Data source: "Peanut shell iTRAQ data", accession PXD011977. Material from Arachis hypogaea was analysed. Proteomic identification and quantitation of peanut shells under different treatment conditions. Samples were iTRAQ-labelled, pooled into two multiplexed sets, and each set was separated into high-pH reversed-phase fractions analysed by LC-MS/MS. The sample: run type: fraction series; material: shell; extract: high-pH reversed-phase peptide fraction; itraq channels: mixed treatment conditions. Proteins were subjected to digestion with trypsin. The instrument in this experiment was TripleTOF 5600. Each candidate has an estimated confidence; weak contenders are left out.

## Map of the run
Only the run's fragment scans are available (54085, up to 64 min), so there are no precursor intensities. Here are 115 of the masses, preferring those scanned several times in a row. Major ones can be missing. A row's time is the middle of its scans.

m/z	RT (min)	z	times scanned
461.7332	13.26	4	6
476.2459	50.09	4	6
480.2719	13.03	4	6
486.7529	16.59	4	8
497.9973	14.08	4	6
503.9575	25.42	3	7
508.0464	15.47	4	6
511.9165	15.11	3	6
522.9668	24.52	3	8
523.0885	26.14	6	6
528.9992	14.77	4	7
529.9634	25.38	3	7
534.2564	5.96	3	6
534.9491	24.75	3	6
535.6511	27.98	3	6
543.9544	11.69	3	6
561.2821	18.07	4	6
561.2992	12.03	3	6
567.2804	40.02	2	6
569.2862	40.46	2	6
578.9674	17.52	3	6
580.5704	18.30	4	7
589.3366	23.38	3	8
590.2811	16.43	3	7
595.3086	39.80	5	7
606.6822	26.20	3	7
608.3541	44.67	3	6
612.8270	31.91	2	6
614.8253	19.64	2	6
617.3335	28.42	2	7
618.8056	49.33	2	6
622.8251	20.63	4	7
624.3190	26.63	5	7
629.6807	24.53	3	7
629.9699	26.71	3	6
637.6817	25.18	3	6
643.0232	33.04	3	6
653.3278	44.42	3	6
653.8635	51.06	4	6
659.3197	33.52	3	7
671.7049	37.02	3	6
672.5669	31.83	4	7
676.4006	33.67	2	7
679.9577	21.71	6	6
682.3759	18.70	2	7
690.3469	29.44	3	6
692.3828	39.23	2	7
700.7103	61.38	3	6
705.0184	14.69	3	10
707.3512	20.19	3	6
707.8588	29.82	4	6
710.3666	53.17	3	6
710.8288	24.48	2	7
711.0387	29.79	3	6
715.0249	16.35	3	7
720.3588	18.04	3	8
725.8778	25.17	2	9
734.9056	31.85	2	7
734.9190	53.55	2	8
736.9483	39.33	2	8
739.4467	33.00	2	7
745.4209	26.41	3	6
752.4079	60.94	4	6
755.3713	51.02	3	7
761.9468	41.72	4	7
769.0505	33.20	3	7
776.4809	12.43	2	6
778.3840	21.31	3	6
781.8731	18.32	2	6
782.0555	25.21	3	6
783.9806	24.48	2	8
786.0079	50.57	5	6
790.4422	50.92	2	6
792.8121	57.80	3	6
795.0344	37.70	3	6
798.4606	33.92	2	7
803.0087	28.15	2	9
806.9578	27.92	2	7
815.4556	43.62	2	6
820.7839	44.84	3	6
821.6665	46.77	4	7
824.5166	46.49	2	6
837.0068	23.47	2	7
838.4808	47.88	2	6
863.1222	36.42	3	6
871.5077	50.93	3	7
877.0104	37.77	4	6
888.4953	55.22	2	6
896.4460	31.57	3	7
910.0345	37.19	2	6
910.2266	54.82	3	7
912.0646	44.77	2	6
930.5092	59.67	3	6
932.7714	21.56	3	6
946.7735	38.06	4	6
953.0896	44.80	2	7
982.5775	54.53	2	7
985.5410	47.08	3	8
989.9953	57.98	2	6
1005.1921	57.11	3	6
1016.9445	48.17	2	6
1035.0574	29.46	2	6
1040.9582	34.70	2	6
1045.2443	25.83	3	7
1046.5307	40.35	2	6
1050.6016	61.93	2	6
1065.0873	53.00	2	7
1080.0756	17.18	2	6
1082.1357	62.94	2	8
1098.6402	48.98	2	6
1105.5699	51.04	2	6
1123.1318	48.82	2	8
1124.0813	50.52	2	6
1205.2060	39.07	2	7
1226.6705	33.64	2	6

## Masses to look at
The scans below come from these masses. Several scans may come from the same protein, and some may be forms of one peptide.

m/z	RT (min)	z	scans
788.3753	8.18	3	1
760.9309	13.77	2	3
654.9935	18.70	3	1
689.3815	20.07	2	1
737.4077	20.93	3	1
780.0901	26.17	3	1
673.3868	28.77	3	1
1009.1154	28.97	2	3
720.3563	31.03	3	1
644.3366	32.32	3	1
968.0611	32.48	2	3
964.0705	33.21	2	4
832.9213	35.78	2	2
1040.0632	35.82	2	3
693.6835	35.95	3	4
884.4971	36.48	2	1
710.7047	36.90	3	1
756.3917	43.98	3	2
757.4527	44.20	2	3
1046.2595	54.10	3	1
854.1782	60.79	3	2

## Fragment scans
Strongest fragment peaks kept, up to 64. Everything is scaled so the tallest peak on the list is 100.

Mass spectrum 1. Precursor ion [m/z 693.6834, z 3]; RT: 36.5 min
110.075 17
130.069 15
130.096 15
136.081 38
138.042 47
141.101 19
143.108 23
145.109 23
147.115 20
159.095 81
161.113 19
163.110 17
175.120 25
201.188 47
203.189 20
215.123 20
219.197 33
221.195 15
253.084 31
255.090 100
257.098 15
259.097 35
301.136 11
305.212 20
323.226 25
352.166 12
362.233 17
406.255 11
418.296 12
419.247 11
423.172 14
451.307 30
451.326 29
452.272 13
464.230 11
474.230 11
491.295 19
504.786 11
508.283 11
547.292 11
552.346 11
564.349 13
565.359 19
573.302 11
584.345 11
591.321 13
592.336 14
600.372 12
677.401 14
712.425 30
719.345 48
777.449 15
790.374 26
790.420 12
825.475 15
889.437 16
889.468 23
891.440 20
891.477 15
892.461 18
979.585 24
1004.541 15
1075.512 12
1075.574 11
What each peak is: y1 = 175.120; y4 = 464.230; y7 = 719.345; y8 = 790.374; y9 = 889.468; b1 = 362.233; b5 = 891.477; b6 = 1004.541; cleaved tag = 305.212
Top candidate: [+304.2054]-GQTWNIWVAPGTTMGR, weak, 60%; or [+304.2054]-GQTWNLWVAPGTTMGR, very weak, 25%
The sequence fits with Ile and with Leu.
Source protein: Thaumatin-like protein (Ahy_A05g024607, A0A445D6U0)

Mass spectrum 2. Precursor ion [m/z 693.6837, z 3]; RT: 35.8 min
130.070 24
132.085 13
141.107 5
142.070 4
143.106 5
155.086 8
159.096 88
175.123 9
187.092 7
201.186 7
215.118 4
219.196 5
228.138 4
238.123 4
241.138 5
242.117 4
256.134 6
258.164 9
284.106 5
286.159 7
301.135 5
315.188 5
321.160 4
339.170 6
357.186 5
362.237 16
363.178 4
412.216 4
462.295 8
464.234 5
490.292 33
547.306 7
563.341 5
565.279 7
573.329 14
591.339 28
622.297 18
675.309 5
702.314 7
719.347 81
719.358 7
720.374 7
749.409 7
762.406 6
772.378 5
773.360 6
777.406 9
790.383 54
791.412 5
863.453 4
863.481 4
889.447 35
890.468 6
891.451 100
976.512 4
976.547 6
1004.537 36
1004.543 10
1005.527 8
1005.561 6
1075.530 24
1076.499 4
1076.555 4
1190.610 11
What each peak is: y3 = 363.178; y4 = 464.234; y5 = 565.279; y6 = 622.297; y7 = 719.347; y8 = 790.383; y9 = 889.447; y10 = 1075.530; b1 = 362.237; b2 = 490.292; b3 = 591.339; b4 = 777.406; b5 = 891.451; b6 = 1004.543; b7 = 1190.610; y2-NH3 = 215.118; y7-NH3 = 702.314; y8-H2O = 772.378; y8-NH3 = 773.360; b3-H2O = 573.329; a2 = 462.295; a3 = 563.341; a6 = 976.547
Top candidate: [+304.2054]-GQTWNIWVAPGTTMGR, moderate, 70%; or [+304.2054]-GQTWNLWVAPGTTMGR, very weak, 30%
The sequence fits with Ile and with Leu.
Source protein: Thaumatin-like protein (Ahy_A05g024607, A0A445D6U0)

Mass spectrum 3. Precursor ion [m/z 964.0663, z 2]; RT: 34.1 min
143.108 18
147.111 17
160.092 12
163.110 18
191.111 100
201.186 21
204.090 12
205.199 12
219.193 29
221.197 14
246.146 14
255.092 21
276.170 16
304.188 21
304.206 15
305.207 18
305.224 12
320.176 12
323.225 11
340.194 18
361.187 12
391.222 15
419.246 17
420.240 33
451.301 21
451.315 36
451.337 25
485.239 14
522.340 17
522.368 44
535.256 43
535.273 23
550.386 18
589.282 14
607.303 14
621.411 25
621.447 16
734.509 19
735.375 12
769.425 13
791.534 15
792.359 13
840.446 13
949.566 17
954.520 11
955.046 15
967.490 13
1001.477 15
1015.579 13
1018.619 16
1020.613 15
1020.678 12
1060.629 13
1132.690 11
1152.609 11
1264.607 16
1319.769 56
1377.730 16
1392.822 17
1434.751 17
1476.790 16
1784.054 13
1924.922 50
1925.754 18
What each peak is: y1 = 451.315; y2 = 550.386; y5 = 791.534; y8 = 1132.690; b1 = 420.240; b2 = 535.273; b10 = 1377.730; b11 = 1476.790; precursor-H2O²⁺ = 955.046
Top candidate: [+304.2054]-DDLFNINAGIVK[+304.2054], strong, 90%
Source protein: Malate dehydrogenase (Ahy_A03g014799, A0A445DYK2)

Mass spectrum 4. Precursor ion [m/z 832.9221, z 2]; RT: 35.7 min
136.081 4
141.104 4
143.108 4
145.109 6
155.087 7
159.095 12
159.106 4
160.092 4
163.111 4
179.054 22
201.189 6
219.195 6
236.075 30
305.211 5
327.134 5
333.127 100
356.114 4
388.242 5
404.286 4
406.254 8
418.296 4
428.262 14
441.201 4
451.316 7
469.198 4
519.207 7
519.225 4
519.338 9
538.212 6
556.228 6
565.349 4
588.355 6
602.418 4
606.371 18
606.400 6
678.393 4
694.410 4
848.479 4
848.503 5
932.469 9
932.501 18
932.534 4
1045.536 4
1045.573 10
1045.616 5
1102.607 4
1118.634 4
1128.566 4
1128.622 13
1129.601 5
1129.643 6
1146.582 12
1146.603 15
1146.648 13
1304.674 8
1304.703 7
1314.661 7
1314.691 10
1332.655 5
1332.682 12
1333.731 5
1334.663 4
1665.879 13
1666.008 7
What each peak is: y3 = 333.127; y4 = 519.207; b1 = 406.254; b2 = 519.338; b3 = 606.371; b6 = 932.501; b7 = 1045.573; b8 = 1146.648; b3-H2O = 588.355; b8-H2O = 1128.622; b8-NH3 = 1129.601; b9-H2O = 1314.691; a8 = 1118.634; cleaved tag = 305.211
Top candidate: [+304.2054]-TLSPNDLTWPGC[+57.0215], very strong, 99%
Source protein: Amine oxidase (Ahy_A01g000871, A0A445ELD2)

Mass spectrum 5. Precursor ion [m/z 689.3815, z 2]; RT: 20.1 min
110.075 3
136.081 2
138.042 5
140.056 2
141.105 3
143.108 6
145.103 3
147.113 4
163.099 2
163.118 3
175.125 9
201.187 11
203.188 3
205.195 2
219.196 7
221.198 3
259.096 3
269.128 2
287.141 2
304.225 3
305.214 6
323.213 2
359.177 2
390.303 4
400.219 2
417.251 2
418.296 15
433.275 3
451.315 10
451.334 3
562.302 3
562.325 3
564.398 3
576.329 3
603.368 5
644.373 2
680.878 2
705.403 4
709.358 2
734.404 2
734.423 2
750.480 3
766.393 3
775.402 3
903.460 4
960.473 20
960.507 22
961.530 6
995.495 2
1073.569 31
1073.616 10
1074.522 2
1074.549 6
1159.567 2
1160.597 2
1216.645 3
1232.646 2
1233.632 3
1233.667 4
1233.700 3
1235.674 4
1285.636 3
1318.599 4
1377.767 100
What each peak is: y3 = 417.251; y5 = 644.373; y6 = 775.402; y7 = 903.460; y8 = 960.507; b1 = 418.296; b3 = 603.368; b4 = 734.423; b6 = 961.530; y3-NH3 = 400.219; a1 = 390.303; precursor-NH3²⁺ = 680.878; cleaved tag = 305.214
Top candidate: [+304.2054]-IGQMVQIER, very strong, 98%
Source protein: beta-glucosidase (Ahy_A07g031592, A0A445C4F8)

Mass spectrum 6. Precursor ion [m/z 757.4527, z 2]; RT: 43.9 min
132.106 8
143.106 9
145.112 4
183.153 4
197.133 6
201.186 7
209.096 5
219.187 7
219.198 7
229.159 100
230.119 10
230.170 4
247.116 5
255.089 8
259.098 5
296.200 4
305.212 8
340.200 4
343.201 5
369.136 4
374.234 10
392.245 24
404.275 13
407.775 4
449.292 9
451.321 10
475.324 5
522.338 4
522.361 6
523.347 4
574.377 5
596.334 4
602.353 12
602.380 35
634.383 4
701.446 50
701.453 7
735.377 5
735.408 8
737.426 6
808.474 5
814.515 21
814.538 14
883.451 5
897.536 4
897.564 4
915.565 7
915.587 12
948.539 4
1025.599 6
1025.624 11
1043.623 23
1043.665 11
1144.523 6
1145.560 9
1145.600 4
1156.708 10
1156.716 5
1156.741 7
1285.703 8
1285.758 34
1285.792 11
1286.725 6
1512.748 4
What each peak is: y2 = 229.159; y9 = 1025.624; b1 = 392.245; b3 = 602.380; b4 = 701.453; b5 = 814.538; b6 = 915.587; b7 = 1043.623; b8 = 1156.716; b9 = 1285.758; b6-H2O = 897.564; a3 = 574.377; int. LTQ = 343.201; cleaved tag = 305.212
Top candidate: [+304.2054]-SPIVLTQIEPL, very strong, 99%
Source protein: Subtilisin-like protease SBT1.6 (Ahy_B03g067950, A0A445A862)

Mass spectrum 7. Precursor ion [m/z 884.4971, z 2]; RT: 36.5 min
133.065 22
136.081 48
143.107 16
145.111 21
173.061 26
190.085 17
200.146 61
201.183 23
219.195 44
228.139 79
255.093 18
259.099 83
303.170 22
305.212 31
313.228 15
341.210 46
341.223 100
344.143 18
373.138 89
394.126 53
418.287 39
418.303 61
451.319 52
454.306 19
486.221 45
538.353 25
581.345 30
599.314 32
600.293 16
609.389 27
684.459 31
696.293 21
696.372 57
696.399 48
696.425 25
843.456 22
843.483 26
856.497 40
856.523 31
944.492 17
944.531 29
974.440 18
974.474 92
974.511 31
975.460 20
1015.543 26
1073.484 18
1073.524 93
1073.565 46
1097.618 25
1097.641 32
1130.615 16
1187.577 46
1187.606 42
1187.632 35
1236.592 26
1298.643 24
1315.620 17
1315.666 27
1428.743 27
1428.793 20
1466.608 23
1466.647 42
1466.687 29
What each peak is: nothing assigned
Top candidate: unknown

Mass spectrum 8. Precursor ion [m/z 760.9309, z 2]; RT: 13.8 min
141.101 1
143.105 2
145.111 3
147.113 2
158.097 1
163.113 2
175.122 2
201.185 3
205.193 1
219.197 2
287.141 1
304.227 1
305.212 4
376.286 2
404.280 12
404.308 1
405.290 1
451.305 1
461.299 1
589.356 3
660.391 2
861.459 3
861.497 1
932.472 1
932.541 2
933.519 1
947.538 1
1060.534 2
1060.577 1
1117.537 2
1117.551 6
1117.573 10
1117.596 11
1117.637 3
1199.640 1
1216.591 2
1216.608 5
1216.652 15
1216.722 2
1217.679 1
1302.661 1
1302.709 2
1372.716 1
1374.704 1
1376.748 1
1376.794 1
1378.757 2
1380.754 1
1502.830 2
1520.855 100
What each peak is: y1 = 175.122; y8 = 861.459; y10 = 1060.577; y11 = 1117.596; b1 = 404.280; b2 = 461.299; b3 = 589.356; b4 = 660.391; b7 = 947.538; b10-NH3 = 1216.652; a1 = 376.286; precursor = 1520.855; cleaved tag = 305.212
Top candidate: [+304.2054]-VGQASSLSAQIR, very strong, 99%
Source protein: Outer envelope pore protein (DS421_19g661410, A0A6B9VCL1)

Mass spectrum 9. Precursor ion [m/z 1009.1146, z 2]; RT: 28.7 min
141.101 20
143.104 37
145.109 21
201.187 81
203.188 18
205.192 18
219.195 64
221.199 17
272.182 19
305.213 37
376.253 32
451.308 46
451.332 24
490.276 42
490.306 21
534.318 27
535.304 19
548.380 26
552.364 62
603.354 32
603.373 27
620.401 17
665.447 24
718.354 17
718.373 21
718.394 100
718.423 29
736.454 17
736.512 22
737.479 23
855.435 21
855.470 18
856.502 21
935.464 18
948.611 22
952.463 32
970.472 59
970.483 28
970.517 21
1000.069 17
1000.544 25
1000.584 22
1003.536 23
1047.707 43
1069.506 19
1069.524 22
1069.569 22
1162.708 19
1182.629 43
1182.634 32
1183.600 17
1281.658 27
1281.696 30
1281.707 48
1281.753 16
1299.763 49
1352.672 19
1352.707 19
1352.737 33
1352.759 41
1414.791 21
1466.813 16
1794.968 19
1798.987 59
What each peak is: y2 = 552.364; y3 = 665.447; y7 = 1047.707; b1 = 376.253; b3 = 603.373; b4 = 718.394; b5 = 855.470; b6 = 970.483; b7 = 1069.569; b8 = 1182.634; b9 = 1281.707; b10 = 1352.737; b6-H2O = 952.463; precursor-NH3²⁺ = 1000.584; cleaved tag = 305.213
Top candidate: [+304.2054]-ANLDHDVIVALTK[+304.2054], very strong, 99%
Source protein: Malate dehydrogenase (Ahy_A03g014799, A0A445DYK2)

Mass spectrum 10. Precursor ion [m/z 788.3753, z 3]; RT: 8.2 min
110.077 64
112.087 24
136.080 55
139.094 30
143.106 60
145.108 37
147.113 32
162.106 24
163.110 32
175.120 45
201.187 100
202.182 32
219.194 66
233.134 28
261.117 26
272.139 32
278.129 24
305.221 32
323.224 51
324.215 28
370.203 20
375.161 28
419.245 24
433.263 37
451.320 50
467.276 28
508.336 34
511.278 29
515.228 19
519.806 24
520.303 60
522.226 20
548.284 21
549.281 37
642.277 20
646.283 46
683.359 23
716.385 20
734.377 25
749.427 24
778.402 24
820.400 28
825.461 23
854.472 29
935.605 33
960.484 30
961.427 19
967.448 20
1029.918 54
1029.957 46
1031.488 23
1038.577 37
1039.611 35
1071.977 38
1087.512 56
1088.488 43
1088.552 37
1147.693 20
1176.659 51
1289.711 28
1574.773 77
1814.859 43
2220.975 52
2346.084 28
What each peak is: y1 = 175.120; y4 = 549.281; y10 = 1087.512; b2 = 433.263; b3 = 520.303; b4 = 683.359; b6 = 960.484; b14 = 1814.859; y2-NH3 = 272.139; y5-NH3 = 646.283; Imm-R-NH3 = 112.087
Top candidate: [+304.2054]-GASYYNC[+57.0215]RPGAQANPYNR, strong, 90%
Source protein: Rapid alkalinization factor (Ahy_A06g027378, A0A445CNG2)

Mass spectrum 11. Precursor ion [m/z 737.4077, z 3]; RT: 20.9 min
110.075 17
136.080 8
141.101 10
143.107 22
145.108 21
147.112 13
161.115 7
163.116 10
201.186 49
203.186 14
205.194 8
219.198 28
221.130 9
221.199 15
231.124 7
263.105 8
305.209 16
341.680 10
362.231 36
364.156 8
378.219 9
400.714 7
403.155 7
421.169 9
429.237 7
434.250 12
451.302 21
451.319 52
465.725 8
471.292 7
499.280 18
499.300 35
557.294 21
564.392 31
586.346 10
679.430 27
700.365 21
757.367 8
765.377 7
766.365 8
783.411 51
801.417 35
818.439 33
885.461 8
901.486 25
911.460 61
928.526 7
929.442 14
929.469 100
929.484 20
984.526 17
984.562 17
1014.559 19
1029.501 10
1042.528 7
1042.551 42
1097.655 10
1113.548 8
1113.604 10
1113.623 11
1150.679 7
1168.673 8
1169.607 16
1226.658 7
What each peak is: y1 = 451.319; y2 = 564.392; y3 = 679.430; y6 = 984.562; y7 = 1097.655; y8 = 1168.673; b1 = 362.231; b2 = 499.300; b4 = 700.365; b5 = 801.417; b6 = 929.469; b7 = 1042.551; b8 = 1113.604; b8²⁺ = 557.294; b9 = 1226.658; y8-H2O = 1150.679; b4-H2O²⁺ = 341.680; b5-H2O = 783.411; b6-H2O = 911.460; a2 = 471.292; a7 = 1014.559; int. GTFD = 421.169; cleaved tag = 305.209
Top candidate: [+304.2054]-GHSNTQIAIGTFDIK[+304.2054], very strong, 99%
Source protein: Alpha-carbonic anhydrase domain-containing protein (Ahy_A02g005624, A0A445E7P8)

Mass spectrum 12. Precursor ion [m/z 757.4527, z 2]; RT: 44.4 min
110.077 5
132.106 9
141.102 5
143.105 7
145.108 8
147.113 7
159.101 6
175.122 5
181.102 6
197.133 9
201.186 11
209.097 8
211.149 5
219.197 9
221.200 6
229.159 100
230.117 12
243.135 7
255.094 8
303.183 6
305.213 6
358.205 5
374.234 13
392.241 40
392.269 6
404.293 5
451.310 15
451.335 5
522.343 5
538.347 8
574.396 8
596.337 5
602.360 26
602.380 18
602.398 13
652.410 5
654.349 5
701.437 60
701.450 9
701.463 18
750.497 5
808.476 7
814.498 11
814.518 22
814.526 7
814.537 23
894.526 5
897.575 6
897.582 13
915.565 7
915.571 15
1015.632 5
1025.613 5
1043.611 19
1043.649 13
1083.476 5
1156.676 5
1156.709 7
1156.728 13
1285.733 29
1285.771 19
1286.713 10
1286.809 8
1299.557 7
The same precursor as scan 6 and at about the same time. The peaks in common include scan 6's b1, b3, b4, b5, b6, b8, b9 and y9.
What each peak is: y9 = 1025.613; b1 = 392.241; b3 = 602.380; b4 = 701.450; b5 = 814.537; b6 = 915.571; b7 = 1043.649; b8 = 1156.728; b9 = 1285.771; y8-H2O = 894.526; b6-H2O = 897.575; a3 = 574.396; cleaved tag = 305.213
Top candidate: [+304.2054]-SPIVLTQIEPL, very strong, 99%
Source protein: Subtilisin-like protease SBT1.6 (Ahy_B03g067950, A0A445A862)

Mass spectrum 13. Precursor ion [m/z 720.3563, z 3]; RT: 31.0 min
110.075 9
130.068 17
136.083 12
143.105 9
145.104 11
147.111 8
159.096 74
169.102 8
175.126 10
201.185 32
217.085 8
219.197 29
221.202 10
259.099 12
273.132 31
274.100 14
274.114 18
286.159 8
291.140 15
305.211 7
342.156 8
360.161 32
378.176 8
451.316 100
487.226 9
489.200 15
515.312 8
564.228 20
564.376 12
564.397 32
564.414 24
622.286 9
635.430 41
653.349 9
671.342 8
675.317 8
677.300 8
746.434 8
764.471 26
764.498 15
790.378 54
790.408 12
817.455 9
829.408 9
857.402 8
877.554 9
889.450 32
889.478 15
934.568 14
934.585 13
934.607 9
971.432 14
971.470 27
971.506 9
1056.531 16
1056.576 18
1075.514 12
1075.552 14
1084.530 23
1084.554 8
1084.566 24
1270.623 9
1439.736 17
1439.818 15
What each peak is: y6 = 622.286; y8 = 790.378; y9 = 889.450; y10 = 1075.552; b6 = 671.342; b8 = 971.470; b9 = 1084.554; b10 = 1270.623; b6-H2O = 653.349
Top candidate: LDRGQTWNLWVAPGTTMGR, weak, 40%; or LDRGQTWNIWVAPGTTMGR, weak, 40%; or anything else, very weak, 20%
The sequence fits with Ile and with Leu.
Source protein: Thaumatin-like protein (Ahy_A05g024607, A0A445D6U0)

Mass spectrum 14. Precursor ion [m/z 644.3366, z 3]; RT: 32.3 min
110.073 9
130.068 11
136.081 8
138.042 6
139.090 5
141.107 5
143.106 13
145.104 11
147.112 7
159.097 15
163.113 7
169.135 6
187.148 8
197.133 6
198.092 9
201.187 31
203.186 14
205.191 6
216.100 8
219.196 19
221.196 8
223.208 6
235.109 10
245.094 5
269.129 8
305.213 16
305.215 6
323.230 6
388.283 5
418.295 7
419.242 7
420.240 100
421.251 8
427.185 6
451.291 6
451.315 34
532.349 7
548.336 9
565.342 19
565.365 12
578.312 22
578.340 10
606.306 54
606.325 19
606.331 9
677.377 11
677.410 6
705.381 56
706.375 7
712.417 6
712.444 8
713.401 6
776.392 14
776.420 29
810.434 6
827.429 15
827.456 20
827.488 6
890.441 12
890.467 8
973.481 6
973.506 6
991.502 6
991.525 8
What each peak is: y1 = 451.315; y2 = 565.365; y3 = 712.417; y4 = 827.456; y7²⁺ = 578.312; b1 = 420.240; b2 = 606.325; b3 = 705.381; b4 = 776.420; b5 = 890.467; b6 = 991.525; y2-NH3 = 548.336; y4-NH3 = 810.434; b6-H2O = 973.506; cleaved tag = 305.213
Top candidate: [+304.2054]-DWVANTLDFNK[+304.2054], very strong, 99%
Source protein: alpha-1,2-Mannosidase (Ahy_B09g094589, A0A444XBN3)

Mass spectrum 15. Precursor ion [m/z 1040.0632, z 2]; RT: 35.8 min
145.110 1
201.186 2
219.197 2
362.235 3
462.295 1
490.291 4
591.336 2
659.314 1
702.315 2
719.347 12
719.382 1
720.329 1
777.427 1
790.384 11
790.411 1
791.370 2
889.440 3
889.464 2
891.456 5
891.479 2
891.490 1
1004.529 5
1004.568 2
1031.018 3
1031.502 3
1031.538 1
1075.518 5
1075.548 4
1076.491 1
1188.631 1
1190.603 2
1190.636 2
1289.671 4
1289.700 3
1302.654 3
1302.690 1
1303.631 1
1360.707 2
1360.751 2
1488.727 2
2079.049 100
What each peak is: y7 = 719.347; y8 = 790.384; y9 = 889.464; y10 = 1075.548; y11 = 1188.631; y12 = 1302.654; y13 = 1488.727; b1 = 362.235; b2 = 490.291; b3 = 591.336; b4 = 777.427; b5 = 891.456; b6 = 1004.529; b7 = 1190.636; b8 = 1289.700; b9 = 1360.751; y7-NH3 = 702.315; a2 = 462.295; precursor-H2O²⁺ = 1031.018; precursor-NH3²⁺ = 1031.538
Top candidate: [+304.2054]-GQTWNIWVAPGTTMGR, moderate, 70%; or [+304.2054]-GQTWNLWVAPGTTMGR, very weak, 30%
The sequence fits with Ile and with Leu.
Source protein: Thaumatin-like protein (Ahy_A05g024607, A0A445D6U0)

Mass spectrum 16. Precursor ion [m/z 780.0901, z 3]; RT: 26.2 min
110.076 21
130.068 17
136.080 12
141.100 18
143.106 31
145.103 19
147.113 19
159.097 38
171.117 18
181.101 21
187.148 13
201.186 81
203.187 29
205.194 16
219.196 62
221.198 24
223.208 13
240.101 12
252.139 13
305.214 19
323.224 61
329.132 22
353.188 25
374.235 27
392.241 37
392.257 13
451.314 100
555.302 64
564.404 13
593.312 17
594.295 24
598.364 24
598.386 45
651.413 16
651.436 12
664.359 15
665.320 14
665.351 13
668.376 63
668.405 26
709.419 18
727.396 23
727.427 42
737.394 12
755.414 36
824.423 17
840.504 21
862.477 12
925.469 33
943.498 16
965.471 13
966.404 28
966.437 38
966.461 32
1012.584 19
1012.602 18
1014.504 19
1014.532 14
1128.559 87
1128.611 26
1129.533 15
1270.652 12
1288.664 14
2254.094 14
What each peak is: y1 = 451.314; y2 = 598.386; y3 = 727.427; y4 = 840.504; y6 = 1012.602; b1 = 392.241; b2 = 555.302; b3 = 668.376; b4 = 755.414; b6 = 943.498; b7 = 1014.532; b8 = 1128.559; y3-H2O = 709.419
Top candidate: [+304.2054]-SYISSTANPTATLEFK[+304.2054], very strong, 99%
Source protein: Subtilisin-like protease SBT1.6 (Ahy_B03g067950, A0A445A862)

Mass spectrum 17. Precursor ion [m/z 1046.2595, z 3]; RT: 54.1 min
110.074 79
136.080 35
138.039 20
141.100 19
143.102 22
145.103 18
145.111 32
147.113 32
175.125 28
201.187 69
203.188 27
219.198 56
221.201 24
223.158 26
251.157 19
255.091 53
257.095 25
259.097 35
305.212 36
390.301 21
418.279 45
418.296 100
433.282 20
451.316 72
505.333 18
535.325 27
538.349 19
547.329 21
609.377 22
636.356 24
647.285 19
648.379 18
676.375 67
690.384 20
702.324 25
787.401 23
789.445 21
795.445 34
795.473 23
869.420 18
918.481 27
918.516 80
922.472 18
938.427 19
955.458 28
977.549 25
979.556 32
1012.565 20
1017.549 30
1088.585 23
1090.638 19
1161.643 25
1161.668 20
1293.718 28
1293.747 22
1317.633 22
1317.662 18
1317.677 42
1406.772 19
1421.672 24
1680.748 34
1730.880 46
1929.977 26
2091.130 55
What each peak is: y1 = 451.316; y2 = 538.349; y3 = 609.377; y5 = 795.445; y7 = 979.556; y10 = 1293.718; b1 = 418.296; b2 = 547.329; b3 = 676.375; b4 = 789.445; b5 = 918.516; b7 = 1088.585; b9 = 1317.677; b12 = 1730.880; b13²⁺ = 922.472; a1 = 390.301; a3 = 648.379; cleaved tag = 305.212
Top candidate: [+304.2054]-IEELEVANDYIHISQVALGEASK[+304.2054], very strong, 99%
Source protein: Nucleoplasmin-like domain-containing protein (Ahy_B03g068619, A0A445AA95)

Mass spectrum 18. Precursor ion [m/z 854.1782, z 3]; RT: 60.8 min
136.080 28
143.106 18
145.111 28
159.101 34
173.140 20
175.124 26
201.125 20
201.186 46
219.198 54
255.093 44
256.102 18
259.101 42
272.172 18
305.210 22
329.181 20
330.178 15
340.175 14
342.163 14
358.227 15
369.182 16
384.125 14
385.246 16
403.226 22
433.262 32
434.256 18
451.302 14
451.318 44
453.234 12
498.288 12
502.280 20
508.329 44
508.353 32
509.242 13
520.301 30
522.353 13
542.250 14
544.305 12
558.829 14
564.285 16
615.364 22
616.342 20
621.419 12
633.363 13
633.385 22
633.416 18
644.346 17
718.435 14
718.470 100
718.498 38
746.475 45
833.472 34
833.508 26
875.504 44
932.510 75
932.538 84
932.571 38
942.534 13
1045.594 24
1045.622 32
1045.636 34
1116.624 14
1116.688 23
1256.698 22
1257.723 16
What each peak is: y1 = 451.318; y3 = 621.419; y4 = 718.470; y5 = 833.508; y6 = 932.571; y7 = 1045.636; b2 = 520.301; b3 = 633.385; b4 = 746.475; b5 = 875.504; b6 = 932.538; b7 = 1045.622; b10-H2O = 1256.698; b10-NH3 = 1257.723; int. SLQ = 329.181; cleaved tag = 305.210
Top candidate: [+304.2054]-QSLLEGLAASLQLVDPLGK[+304.2054], very strong, 99%
Source protein: mRNA decay factor PAT1 domain-containing protein (Ahy_A08g040230, A0A445BZ74)

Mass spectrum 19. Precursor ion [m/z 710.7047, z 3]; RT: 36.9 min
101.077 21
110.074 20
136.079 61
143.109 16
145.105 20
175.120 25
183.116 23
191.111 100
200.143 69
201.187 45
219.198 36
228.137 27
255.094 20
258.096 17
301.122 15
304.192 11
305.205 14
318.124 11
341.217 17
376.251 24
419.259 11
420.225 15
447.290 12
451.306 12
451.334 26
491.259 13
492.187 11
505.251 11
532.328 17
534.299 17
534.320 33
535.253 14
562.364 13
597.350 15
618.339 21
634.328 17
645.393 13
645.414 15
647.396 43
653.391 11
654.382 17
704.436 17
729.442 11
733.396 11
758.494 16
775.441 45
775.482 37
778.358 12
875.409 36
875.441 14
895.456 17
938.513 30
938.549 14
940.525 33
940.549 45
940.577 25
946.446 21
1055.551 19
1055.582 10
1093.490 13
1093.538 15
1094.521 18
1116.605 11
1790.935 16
What each peak is: y1 = 175.120; y4 = 505.251; y5 = 618.339; y6 = 778.358; y7 = 875.409; y8 = 946.446; y9 = 1093.538; b1 = 376.251; b3 = 534.320; b4 = 647.396; b5 = 775.441; b6 = 938.513; y2-NH3 = 318.124
Top candidate: [+304.2054]-ATGIQYVFAPC[+57.0215]IAVC[+57.0215]R, very strong, 99%
Source protein: beta-glucosidase (Ahy_A07g031592, A0A445C4F8)

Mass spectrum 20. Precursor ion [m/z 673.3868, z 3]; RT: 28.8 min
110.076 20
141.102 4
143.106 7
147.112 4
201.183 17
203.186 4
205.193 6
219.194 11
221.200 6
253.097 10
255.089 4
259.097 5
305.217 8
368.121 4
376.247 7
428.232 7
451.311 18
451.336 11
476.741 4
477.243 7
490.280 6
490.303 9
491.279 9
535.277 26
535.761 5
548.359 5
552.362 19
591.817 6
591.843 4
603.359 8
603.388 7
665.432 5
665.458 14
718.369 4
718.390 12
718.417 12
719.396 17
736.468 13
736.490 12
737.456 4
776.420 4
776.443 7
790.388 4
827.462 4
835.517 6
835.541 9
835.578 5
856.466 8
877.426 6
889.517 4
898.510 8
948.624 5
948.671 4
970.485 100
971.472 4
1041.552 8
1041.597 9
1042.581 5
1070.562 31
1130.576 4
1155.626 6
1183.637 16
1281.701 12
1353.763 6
What each peak is: y1 = 451.311; y2 = 552.362; y3 = 665.458; y4 = 736.490; y5 = 835.541; y6 = 948.624; b1 = 376.247; b2 = 490.280; b3 = 603.388; b4 = 718.417; b5²⁺ = 428.232; b6 = 970.485; b7²⁺ = 535.277; b8²⁺ = 591.817; b9 = 1281.701; b6-H2O²⁺ = 476.741; b6-NH3²⁺ = 477.243
Top candidate: [+304.2054]-ANLDHDVIVALTK[+304.2054] at M+1, strong, 85%; or anything else, very weak, 15%
Source protein: Malate dehydrogenase (Ahy_A03g014799, A0A445DYK2)

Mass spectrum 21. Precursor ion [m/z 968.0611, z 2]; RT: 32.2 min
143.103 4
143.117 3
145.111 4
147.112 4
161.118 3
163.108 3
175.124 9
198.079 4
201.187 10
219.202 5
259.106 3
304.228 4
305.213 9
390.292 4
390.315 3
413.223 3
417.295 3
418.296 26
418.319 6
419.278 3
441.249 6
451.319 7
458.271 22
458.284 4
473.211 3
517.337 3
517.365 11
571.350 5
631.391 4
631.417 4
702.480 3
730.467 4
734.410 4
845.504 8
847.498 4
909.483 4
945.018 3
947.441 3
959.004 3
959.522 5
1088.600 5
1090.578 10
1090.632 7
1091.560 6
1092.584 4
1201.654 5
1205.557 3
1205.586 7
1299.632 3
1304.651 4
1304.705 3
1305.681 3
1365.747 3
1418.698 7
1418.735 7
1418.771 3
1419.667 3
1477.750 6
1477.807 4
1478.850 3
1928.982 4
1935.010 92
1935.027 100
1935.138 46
What each peak is: y4 = 458.271; y5 = 571.350; y6 = 734.410; y7 = 847.498; y9 = 1090.578; y11 = 1304.705; y12 = 1418.735; b1 = 418.296; b2 = 517.365; b3 = 631.417; b4 = 730.467; b5 = 845.504; b7 = 1088.600; b8 = 1201.654; b10 = 1477.807; y4-NH3 = 441.249; a4 = 702.480; precursor-NH3²⁺ = 959.522; cleaved tag = 305.213
Top candidate: [+304.2054]-IVNVDENIYIPVSR, very strong, 99%
Source protein: Single-stranded DNA-binding protein (Ahy_A03g010942, A0A445DP24)

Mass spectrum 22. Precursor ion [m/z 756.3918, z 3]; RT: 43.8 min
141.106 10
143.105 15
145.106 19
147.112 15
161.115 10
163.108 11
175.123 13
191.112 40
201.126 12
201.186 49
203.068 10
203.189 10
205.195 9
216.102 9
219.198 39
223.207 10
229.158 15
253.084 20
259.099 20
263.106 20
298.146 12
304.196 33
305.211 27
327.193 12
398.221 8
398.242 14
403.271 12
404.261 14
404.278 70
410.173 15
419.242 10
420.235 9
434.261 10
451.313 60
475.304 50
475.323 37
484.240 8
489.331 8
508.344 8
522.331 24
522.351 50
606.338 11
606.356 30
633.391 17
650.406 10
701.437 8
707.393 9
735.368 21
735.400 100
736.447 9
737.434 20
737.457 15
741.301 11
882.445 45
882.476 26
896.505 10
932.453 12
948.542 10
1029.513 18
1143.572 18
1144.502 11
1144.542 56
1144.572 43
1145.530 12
What each peak is: y1 = 451.313; y2 = 522.351; y3 = 650.406; y4 = 737.457; y14²⁺ = 932.453; b1 = 404.278; b2 = 475.323; b3 = 606.356; b4 = 735.400; b5 = 882.476; b7 = 1144.572; y3-NH3 = 633.391; cleaved tag = 305.211
Top candidate: [+304.2054]-VAMEFFDLSDASQAK[+304.2054], very strong, 99%
Source protein: Mitotic checkpoint protein (Ahy_B09g100011, A0A444XVH5)

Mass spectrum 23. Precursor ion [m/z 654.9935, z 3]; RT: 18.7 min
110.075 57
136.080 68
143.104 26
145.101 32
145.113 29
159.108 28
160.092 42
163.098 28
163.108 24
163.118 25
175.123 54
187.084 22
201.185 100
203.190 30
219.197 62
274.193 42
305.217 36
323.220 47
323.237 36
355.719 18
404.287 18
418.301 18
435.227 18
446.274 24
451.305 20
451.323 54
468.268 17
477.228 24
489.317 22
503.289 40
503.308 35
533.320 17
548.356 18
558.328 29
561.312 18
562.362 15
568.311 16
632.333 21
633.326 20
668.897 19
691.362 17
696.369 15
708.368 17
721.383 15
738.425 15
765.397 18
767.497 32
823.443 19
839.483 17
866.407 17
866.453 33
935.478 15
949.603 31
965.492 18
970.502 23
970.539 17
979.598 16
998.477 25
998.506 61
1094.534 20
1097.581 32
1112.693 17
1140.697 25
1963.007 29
What each peak is: y2 = 274.193; y6 = 708.368; y7 = 765.397; y8 = 866.453; y9 = 965.492; y10 = 1094.534; b4 = 738.425; b5²⁺ = 435.227; b6 = 998.506; b7 = 1097.581; b3-NH3 = 558.328; b4-NH3 = 721.383; precursor = 1963.007
Top candidate: [+304.2054]-RGGYMEVTGFSAEVR, very strong, 99%
Source protein: alanine transaminase (Ahy_A02g009562, A0A445EHH3)

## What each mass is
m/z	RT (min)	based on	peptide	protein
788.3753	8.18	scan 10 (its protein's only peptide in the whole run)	[+304.2054]-GASYYNC[+57.0215]RPGAQANPYNR	Rapid alkalinization factor (A0A445CNG2) (rests on one peptide)
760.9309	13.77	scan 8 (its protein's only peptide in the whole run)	[+304.2054]-VGQASSLSAQIR	Outer envelope pore protein (A0A6B9VCL1) (rests on one peptide)
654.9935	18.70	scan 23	[+304.2054]-RGGYMEVTGFSAEVR	alanine transaminase (A0A445EHH3)
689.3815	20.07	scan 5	[+304.2054]-IGQMVQIER	beta-glucosidase (A0A445C4F8)
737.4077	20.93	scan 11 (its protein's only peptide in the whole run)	[+304.2054]-GHSNTQIAIGTFDIK[+304.2054]	Alpha-carbonic anhydrase domain-containing protein (A0A445E7P8) (rests on one peptide)
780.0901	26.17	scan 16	[+304.2054]-SYISSTANPTATLEFK[+304.2054]	Subtilisin-like protease SBT1.6 (A0A445A862)
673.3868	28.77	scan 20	[+304.2054]-ANLDHDVIVALTK[+304.2054] at M+1	Malate dehydrogenase (A0A445DYK2)
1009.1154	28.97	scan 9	[+304.2054]-ANLDHDVIVALTK[+304.2054]	Malate dehydrogenase (A0A445DYK2)
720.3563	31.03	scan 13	LDRGQTWNLWVAPGTTMGR (I or L uncertain)	Thaumatin-like protein (A0A445D6U0)
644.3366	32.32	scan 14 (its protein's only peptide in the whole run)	[+304.2054]-DWVANTLDFNK[+304.2054]	alpha-1,2-Mannosidase (A0A444XBN3) (rests on one peptide)
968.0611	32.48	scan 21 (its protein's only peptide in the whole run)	[+304.2054]-IVNVDENIYIPVSR	Single-stranded DNA-binding protein (A0A445DP24) (rests on one peptide)
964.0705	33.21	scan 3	[+304.2054]-DDLFNINAGIVK[+304.2054]	Malate dehydrogenase (A0A445DYK2)
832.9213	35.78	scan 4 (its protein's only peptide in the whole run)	[+304.2054]-TLSPNDLTWPGC[+57.0215]	Amine oxidase (A0A445ELD2) (rests on one peptide)
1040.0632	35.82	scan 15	[+304.2054]-GQTWNIWVAPGTTMGR (I or L uncertain)	Thaumatin-like protein (A0A445D6U0)
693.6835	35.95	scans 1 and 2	[+304.2054]-GQTWNIWVAPGTTMGR (I or L uncertain)	Thaumatin-like protein (A0A445D6U0)
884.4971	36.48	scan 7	not assigned	-
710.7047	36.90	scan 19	[+304.2054]-ATGIQYVFAPC[+57.0215]IAVC[+57.0215]R	beta-glucosidase (A0A445C4F8)
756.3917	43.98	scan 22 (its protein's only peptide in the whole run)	[+304.2054]-VAMEFFDLSDASQAK[+304.2054]	Mitotic checkpoint protein (A0A444XVH5) (rests on one peptide)
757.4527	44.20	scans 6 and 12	[+304.2054]-SPIVLTQIEPL	Subtilisin-like protease SBT1.6 (A0A445A862)
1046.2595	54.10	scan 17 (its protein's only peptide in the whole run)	[+304.2054]-IEELEVANDYIHISQVALGEASK[+304.2054]	Nucleoplasmin-like domain-containing protein (A0A445AA95) (rests on one peptide)
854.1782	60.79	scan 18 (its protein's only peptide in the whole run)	[+304.2054]-QSLLEGLAASLQLVDPLGK[+304.2054]	mRNA decay factor PAT1 domain-containing protein (A0A445BZ74) (rests on one peptide)

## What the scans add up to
- Scans 1, 2, 13 and 15: 2 peptides of Thaumatin-like protein (Ahy_A05g024607, A0A445D6U0). These scans cover residues 49-67 of its 243 residues.
- Scans 3, 9 and 20: 2 peptides of Malate dehydrogenase (Ahy_A03g014799, A0A445DYK2). These scans cover residues 120-131 and 225-237 of its 345 residues.
- Scans 5 and 19: 2 peptides of beta-glucosidase (Ahy_A07g031592, A0A445C4F8). These scans cover residues 55-63 and 163-178 of its 630 residues.
- Scans 6, 12 and 16: 2 peptides of Subtilisin-like protease SBT1.6 (Ahy_B03g067950, A0A445A862). These scans cover residues 471-486 and 769-779 of its 779 residues.